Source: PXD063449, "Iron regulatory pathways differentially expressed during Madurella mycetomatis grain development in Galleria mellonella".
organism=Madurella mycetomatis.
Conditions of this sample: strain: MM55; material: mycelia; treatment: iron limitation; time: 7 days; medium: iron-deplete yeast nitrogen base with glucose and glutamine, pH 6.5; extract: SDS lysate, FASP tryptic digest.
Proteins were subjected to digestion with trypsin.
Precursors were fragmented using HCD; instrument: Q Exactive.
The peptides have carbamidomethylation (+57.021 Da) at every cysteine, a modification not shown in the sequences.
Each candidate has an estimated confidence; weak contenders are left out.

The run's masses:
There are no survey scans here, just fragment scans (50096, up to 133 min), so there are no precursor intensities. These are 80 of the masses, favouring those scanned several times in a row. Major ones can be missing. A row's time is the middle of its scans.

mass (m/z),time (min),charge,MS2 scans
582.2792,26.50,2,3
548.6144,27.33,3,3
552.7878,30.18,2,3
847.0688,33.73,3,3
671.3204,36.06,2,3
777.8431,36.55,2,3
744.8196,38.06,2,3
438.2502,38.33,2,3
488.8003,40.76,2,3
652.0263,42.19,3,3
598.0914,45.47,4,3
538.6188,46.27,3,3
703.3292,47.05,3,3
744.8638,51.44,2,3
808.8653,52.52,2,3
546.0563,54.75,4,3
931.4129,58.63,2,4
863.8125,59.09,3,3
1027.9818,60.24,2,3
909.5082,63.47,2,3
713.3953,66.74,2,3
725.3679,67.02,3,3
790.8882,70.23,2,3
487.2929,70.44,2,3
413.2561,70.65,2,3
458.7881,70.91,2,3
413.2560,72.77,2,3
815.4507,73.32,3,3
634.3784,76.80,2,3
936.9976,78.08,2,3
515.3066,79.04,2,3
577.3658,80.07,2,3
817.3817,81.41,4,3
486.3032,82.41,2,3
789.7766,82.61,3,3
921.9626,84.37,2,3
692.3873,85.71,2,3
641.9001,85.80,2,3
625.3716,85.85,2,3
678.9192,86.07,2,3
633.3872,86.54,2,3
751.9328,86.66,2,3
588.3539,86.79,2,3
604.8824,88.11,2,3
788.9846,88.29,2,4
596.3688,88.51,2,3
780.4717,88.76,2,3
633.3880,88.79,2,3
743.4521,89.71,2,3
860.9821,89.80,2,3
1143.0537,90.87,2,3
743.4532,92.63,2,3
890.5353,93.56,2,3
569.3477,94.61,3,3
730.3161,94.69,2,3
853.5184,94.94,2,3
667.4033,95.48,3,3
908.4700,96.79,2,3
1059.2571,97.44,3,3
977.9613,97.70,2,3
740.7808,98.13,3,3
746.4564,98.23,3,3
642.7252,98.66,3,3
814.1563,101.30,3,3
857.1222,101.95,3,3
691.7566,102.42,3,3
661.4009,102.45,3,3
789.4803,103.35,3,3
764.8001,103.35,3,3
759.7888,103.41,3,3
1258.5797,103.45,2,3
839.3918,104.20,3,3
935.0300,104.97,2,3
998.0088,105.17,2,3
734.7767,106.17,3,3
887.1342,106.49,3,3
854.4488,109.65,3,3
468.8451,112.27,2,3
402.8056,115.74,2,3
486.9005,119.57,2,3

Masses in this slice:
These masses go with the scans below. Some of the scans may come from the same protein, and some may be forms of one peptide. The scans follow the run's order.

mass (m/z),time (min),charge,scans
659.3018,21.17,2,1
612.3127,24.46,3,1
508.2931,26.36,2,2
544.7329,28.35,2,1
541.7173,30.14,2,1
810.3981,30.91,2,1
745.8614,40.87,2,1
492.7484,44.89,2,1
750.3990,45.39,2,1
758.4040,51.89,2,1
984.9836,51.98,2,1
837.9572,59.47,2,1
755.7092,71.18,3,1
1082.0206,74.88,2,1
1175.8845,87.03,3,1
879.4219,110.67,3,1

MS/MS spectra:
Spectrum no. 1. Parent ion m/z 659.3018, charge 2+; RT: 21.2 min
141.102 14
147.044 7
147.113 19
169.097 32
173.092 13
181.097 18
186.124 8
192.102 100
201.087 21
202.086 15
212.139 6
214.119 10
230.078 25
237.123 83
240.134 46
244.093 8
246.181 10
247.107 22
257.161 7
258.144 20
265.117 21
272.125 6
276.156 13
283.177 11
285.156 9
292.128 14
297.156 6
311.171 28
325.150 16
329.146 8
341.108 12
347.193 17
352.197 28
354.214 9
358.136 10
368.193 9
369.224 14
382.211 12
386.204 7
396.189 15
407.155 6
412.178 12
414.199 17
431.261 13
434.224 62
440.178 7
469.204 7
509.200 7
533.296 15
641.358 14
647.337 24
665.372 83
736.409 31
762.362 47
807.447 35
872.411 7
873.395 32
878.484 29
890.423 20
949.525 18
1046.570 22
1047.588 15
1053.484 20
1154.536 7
Annotation:
- 147.113: y1
- 276.156: y2
- 347.193: y3
- 434.224: y4
- 533.296: y5
- 647.337: y6
- 762.362: y7
- 890.423: y8
- 1053.484: y9
- 1154.536: y10
- 265.117: b2
- 258.144: y2-H2O
- 872.411: y8-H2O
- 873.395: y8-NH3
- 247.107: b2-H2O
- 237.123: a2
- 329.146: DNV internal
- 358.136: QDN internal
- 407.155: YQD internal
Rank 1: YTYQDNVSAEK - almost certain

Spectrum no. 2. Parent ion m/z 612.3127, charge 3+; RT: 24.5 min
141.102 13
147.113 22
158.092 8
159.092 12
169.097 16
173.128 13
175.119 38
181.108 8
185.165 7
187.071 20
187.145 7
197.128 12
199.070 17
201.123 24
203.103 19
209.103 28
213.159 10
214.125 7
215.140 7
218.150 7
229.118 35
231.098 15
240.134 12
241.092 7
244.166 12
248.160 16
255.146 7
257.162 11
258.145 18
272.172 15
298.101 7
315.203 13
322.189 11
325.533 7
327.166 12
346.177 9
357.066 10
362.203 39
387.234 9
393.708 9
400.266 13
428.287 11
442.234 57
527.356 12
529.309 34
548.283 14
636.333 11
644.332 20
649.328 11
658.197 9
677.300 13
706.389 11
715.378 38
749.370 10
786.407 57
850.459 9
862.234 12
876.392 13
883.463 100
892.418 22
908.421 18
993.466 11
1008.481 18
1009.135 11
Annotation:
- 147.113: y1
- 362.203: y3
- 548.283: y4
- 649.328: y5
- 892.418: y8
- 315.203: b3
- 428.287: b4
- 527.356: b5
- 257.162: y2-H2O
- 258.145: y2-NH3
- 159.092: imm W
Rank 1: SKVIVTEGEGGETWSQK - almost certain

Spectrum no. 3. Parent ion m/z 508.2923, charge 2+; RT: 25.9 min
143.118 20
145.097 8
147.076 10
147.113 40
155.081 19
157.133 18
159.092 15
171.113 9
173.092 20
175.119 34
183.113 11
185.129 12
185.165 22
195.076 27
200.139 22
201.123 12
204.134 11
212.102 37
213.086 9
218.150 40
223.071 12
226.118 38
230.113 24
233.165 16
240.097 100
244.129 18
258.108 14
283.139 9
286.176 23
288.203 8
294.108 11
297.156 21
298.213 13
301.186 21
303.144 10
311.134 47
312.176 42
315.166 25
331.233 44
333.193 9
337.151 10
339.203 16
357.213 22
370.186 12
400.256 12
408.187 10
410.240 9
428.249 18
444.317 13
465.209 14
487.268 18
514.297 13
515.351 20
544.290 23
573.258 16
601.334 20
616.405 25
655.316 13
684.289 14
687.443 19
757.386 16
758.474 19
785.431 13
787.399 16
Annotation:
- 147.113: y1
- 218.150: y2
- 331.233: y3
- 444.317: y4
- 515.351: y5
- 616.405: y6
- 687.443: y7
- 758.474: y8
- 258.108: b2
- 200.139: y2-H2O
- 201.123: y2-NH3
- 240.097: b2-H2O
- 311.134: b3-H2O
- 230.113: a2
- 226.118: AAT-H2O internal
- 244.129: AAT internal
- 286.176: TAI internal
- 298.213: AIL internal
- 315.166: AATA internal
- 357.213: ATAI internal
Rank 1: EQAATAILAK - almost certain

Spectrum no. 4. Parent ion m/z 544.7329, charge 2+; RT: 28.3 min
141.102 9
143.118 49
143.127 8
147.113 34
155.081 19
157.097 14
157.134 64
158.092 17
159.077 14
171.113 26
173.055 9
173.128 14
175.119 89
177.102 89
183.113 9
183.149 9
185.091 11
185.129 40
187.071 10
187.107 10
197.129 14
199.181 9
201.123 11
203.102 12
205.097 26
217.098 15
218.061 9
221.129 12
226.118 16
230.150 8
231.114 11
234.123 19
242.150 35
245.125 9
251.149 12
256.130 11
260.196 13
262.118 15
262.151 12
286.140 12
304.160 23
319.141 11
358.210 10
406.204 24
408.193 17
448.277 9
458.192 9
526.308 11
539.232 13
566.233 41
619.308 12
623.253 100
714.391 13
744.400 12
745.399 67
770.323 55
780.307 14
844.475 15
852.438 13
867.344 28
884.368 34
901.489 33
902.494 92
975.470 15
Annotation:
- 175.119: y1
- 262.151: y2
- 406.204: y4
- 566.233: y5
- 623.253: y6
- 770.323: y7
- 884.368: y8
- 205.097: b2
- 319.141: b3
- 158.092: y1-NH3
- 245.125: y2-NH3
- 867.344: y8-NH3
- 177.102: a2
Rank 1: GFNFGCGSSR - almost certain

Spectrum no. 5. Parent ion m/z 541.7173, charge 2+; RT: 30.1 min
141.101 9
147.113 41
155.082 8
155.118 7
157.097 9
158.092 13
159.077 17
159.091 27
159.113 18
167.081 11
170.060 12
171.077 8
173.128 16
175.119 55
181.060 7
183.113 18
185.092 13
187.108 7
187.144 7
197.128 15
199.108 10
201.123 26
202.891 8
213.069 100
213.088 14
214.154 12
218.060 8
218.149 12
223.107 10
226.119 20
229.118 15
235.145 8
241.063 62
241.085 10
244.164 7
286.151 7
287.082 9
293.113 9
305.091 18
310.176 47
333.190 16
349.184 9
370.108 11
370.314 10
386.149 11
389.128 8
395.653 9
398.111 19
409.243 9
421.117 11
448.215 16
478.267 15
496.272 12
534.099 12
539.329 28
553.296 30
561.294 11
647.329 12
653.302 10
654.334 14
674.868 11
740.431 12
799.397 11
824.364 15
Annotation: -
Rank 1: none found

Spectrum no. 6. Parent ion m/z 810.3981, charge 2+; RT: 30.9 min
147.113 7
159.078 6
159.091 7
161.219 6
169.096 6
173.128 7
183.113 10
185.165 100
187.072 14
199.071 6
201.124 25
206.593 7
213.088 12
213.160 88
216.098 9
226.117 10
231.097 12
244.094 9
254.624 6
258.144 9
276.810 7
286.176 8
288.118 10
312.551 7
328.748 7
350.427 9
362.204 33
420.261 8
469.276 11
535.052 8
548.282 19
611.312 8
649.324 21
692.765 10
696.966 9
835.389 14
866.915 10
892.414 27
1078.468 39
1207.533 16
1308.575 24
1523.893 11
Against scan 2, the neutral mass is about 215.13 Da lighter. Shared peaks include scan 2's y1, y3, y4, y5 and y8.
Annotation:
- 147.113: y1
- 362.204: y3
- 548.282: y4
- 649.324: y5
- 835.389: y7
- 892.414: y8
- 1078.468: y10
- 1207.533: y11
- 1308.575: y12
- 213.160: b2
- 258.144: y2-NH3
- 185.165: a2
- 159.078: EG-CO internal
- 173.128: VT-CO internal
- 183.113: VT-H2O internal
- 187.072: EG internal
- 201.124: VT internal
- 213.088: TE-H2O internal
- 216.098: SQ internal
- 231.097: TE internal
- 244.094: GEG internal
- 288.118: TEG internal
- 159.091: imm W
Rank 1: VIVTEGEGGETWSQK - almost certain

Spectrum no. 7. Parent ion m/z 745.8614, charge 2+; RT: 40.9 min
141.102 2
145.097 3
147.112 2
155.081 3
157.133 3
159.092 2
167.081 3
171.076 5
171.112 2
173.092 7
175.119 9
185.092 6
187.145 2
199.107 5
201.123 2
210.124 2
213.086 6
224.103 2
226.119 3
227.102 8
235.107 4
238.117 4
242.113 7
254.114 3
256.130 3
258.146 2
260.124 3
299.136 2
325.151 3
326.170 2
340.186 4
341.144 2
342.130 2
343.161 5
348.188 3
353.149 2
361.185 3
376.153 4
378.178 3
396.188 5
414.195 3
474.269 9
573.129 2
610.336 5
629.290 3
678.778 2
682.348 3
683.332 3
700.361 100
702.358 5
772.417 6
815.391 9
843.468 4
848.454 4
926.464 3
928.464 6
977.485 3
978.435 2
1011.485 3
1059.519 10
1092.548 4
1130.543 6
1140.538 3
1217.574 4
Annotation:
- 175.119: y1
- 361.185: y3
- 474.269: y4
- 700.361: y6
- 815.391: y7
- 928.464: y8
- 1059.519: y9
- 1217.574: y11
- 173.092: b2
- 1130.543: b11
- 682.348: y6-H2O
- 683.332: y6-NH3
- 155.081: b2-H2O
- 256.130: b3-H2O
- 343.161: b4-H2O
- 414.195: b5-H2O
- 145.097: a2
- 171.112: LG internal
- 185.092: DP-CO internal
- 199.107: PE-CO internal
- 213.086: DP internal
- 227.102: PE internal
- 242.113: TSA-H2O internal
- 260.124: TSA internal
- 326.170: LDP internal
- 340.186: PEL internal
- 342.130: DPE internal
Rank 1: ATTSAMLDPELGER - almost certain

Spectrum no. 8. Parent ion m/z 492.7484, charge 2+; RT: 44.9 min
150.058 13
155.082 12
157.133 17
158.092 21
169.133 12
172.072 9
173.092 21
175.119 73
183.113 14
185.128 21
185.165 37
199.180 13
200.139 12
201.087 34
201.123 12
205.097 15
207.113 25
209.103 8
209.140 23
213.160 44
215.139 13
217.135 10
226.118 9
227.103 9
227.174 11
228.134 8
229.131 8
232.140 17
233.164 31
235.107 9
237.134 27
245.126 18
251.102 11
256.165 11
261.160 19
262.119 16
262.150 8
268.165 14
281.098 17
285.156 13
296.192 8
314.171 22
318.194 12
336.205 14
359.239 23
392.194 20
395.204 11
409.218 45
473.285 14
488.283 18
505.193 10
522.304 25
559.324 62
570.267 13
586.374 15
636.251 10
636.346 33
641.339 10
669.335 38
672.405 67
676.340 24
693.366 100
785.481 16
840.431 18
Annotation:
- 175.119: y1
- 262.150: y2
- 409.218: y3
- 522.304: y4
- 636.346: y5
- 693.366: y6
- 840.431: y7
- 158.092: y1-NH3
- 245.126: y2-NH3
- 392.194: y3-NH3
- 676.340: y6-NH3
- 285.156: GNI internal
Rank 1: GSFGNIFSR - almost certain

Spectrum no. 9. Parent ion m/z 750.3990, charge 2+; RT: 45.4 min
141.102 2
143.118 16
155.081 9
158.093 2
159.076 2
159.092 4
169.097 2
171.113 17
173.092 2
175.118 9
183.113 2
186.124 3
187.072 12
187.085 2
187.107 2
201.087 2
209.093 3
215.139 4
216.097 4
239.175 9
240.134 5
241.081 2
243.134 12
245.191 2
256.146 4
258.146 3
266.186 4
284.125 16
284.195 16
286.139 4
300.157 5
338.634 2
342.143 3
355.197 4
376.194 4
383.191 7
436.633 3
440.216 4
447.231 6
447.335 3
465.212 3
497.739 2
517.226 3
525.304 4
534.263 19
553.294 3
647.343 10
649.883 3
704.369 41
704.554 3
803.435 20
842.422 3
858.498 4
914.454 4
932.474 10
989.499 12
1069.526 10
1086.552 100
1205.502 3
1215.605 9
Annotation:
- 175.118: y1
- 376.194: y3
- 447.231: y4
- 534.263: y5
- 647.343: y6
- 704.369: y7
- 803.435: y8
- 932.474: y9
- 989.499: y10
- 1086.552: y11
- 1215.605: y12
- 171.113: b2
- 284.195: b3
- 158.093: y1-NH3
- 1069.526: y11-NH3
- 266.186: b3-H2O
- 143.118: a2
- 155.081: PG internal
- 159.076: SA internal
- 187.072: GE internal
- 215.139: LE-CO internal
- 240.134: GIS-H2O internal
- 243.134: LE internal
- 258.146: GIS internal
- 284.125: EPG internal
- 286.139: GEV internal
- 383.191: PGEV internal
- 440.216: PGEVG internal
- 553.294: PGEVGI internal
Rank 1: GLLEPGEVGISASNR isolated at M+1 - almost certain

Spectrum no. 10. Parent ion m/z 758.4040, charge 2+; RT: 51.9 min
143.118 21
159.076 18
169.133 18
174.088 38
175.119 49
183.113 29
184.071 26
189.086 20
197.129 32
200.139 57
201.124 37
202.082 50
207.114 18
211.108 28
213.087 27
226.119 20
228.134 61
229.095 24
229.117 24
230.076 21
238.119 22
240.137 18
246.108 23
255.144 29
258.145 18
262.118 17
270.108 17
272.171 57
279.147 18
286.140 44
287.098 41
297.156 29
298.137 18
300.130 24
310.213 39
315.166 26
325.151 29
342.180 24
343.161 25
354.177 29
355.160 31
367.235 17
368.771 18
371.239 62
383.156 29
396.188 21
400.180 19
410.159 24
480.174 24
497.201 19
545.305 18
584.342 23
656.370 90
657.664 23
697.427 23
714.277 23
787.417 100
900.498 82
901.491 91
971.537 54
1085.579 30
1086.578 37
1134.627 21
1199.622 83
Annotation:
- 175.119: y1
- 272.171: y2
- 371.239: y3
- 656.370: y6
- 787.417: y7
- 900.498: y8
- 971.537: y9
- 1085.579: y10
- 1199.622: y11
- 202.082: b2
- 315.166: b3
- 255.144: y2-NH3
- 184.071: b2-H2O
- 297.156: b3-H2O
- 298.137: b3-NH3
- 174.088: a2
- 286.140: GVE internal
- 300.130: NNA internal
- 342.180: INN internal
- 1086.578: y10 M+1
Rank 1: NSINNALMGVEVPR isolated at M+2 - highly likely

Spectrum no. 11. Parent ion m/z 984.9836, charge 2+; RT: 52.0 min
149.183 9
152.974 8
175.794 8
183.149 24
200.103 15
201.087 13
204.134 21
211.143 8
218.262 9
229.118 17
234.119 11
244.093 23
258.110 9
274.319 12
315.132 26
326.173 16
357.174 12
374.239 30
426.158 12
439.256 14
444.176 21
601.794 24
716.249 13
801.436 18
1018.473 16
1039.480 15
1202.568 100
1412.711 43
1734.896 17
Annotation:
- 204.134: y2
- 374.239: y4
- 801.436: y8
- 1018.473: y10
- 1202.568: y12
- 601.794: y12²⁺
- 1412.711: y14
- 229.118: b2
- 357.174: b4
- 183.149: PL-CO internal
- 200.103: AGA internal
- 201.087: AE internal
- 211.143: PL internal
- 244.093: DAG internal
- 258.110: GAE internal
- 315.132: DAGA internal
Rank 1: LDAGAEPLPSGCGPCIGLGK - highly likely

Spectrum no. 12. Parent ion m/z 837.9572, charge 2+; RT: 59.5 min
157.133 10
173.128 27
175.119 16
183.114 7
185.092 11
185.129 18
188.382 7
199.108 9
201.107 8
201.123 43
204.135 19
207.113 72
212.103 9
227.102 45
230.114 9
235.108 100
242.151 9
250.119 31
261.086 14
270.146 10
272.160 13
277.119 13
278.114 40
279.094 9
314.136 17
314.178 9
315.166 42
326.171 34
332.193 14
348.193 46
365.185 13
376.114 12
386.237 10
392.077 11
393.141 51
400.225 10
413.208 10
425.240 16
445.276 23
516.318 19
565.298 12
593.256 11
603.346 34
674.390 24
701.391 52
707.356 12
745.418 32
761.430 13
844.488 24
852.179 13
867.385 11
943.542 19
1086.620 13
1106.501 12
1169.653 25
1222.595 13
Annotation:
- 204.135: y2
- 332.193: y3
- 445.276: y4
- 516.318: y5
- 603.346: y6
- 674.390: y7
- 745.418: y8
- 844.488: y9
- 943.542: y10
- 1169.653: y12
- 235.108: b2
- 348.193: b3
- 315.166: y3-NH3
- 207.113: a2
- 157.133: LA-CO internal
- 185.092: SP internal
- 185.129: LA internal
- 199.108: PE-CO internal
- 212.103: AAS-H2O internal
- 227.102: PE internal
- 230.114: AAS internal
- 242.151: LQ internal
- 272.160: LAS internal
- 314.136: SPE internal
- 326.171: PEV internal
- 425.240: PEVV internal
Rank 1: AYLASPEVVAASALQGK - almost certain

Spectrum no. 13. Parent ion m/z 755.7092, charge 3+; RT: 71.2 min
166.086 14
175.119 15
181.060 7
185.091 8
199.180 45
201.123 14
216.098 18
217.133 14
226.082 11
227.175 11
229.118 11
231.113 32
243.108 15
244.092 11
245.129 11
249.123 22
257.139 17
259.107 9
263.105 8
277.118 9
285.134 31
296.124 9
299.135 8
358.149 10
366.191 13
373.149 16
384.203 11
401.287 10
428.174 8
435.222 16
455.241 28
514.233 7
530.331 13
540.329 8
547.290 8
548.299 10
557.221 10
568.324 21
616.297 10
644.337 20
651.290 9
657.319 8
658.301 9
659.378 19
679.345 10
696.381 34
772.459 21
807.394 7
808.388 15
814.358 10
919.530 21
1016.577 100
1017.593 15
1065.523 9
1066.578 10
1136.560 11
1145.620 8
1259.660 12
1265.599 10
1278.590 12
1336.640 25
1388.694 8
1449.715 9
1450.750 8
Annotation:
- 435.222: y5
- 548.299: y6
- 679.345: y7
- 808.388: y8
- 1065.523: y10
- 1136.560: y11
- 1265.599: y12
- 1336.640: y13
- 1449.715: y14
- 227.175: b2
- 199.180: a2
Rank 1: IISQADGMIAEAEKEMLGGSSK - highly likely

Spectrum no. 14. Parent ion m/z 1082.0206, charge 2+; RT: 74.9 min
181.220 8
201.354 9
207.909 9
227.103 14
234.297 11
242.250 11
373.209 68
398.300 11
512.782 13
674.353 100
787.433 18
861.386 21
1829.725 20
Annotation:
- 373.209: y3
- 674.353: y6
- 787.433: y7
- 227.103: PE internal
Rank 1: ATDESGEETLTEILPGFPEK - about even

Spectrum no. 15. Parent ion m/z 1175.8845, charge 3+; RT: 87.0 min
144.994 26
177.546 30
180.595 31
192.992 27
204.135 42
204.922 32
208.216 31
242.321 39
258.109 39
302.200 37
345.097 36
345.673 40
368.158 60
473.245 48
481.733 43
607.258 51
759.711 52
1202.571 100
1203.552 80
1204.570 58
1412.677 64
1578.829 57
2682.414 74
Annotation:
- 204.135: y2
- 1202.571: y12
- 1412.677: y14
- 258.109: b2
- 368.158: b3-H2O
Rank 1: EQQAAEEAGDWQVLLDAGAEPLPSGCGPCIGLGK isolated at M+2 - less likely; EQQAAEEAGDWQ[Deamidated]VLLDAGAEPLPSGCGPCIGLGK isolated at M+1 - less likely
The 1 Da shift has two readings: isotope or deamidation.

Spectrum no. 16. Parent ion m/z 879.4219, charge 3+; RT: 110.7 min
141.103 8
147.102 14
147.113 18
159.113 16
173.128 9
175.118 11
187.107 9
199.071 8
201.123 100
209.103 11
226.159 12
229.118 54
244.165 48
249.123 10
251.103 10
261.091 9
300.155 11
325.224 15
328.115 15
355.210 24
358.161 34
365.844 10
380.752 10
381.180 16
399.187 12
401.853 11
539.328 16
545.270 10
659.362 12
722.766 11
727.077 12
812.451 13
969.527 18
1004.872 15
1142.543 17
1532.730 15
Annotation: -
Rank 1: no peptide assigned

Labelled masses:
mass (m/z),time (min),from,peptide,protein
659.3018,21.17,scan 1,YTYQDNVSAEK,"Homoaconitase, mitochondrial (A0A175VYP3)"
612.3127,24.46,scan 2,SKVIVTEGEGGETWSQK,"Homoaconitase, mitochondrial (A0A175VYP3)"
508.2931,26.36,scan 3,EQAATAILAK,"Homoaconitase, mitochondrial (A0A175VYP3)"
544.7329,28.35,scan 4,GFNFGCGSSR,"Homoaconitase, mitochondrial (A0A175VYP3)"
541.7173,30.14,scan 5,unknown,-
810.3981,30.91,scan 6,VIVTEGEGGETWSQK,"Homoaconitase, mitochondrial (A0A175VYP3)"
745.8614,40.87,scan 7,ATTSAMLDPELGER,"Homoaconitase, mitochondrial (A0A175VYP3)"
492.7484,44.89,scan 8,GSFGNIFSR,"Homoaconitase, mitochondrial (A0A175VYP3)"
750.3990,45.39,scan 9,GLLEPGEVGISASNR isolated at M+1,"Homoaconitase, mitochondrial (A0A175VYP3)"
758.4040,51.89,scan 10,NSINNALMGVEVPR isolated at M+2,"Homoaconitase, mitochondrial (A0A175VYP3)"
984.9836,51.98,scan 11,LDAGAEPLPSGCGPCIGLGK,"Homoaconitase, mitochondrial (A0A175VYP3)"
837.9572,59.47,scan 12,AYLASPEVVAASALQGK,"Homoaconitase, mitochondrial (A0A175VYP3)"
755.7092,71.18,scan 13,IISQADGMIAEAEKEMLGGSSK,"Homoaconitase, mitochondrial (A0A175VYP3)"
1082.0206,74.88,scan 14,ATDESGEETLTEILPGFPEK (uncertain),"Homoaconitase, mitochondrial (A0A175VYP3), if the peptide is right"
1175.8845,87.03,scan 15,EQQAAEEAGDWQVLLDAGAEPLPSGCGPCIGLGK isolated at M+2 (only a guess),"Homoaconitase, mitochondrial (A0A175VYP3), if the peptide is right"
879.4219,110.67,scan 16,unknown,-

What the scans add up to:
- Scans 1, 2, 3, 4, 6, 7, 8, 9, 10, 11, 12 and 13: 12 peptides of Homoaconitase, mitochondrial (MMYC01_206528, A0A175VYP3). These scans cover residues 315-328, 453-487, 500-516, 556-577, 620-630, 656-675, 683-705 and 738-754 of its 782 residues. Scans 14 and 15 may belong here too.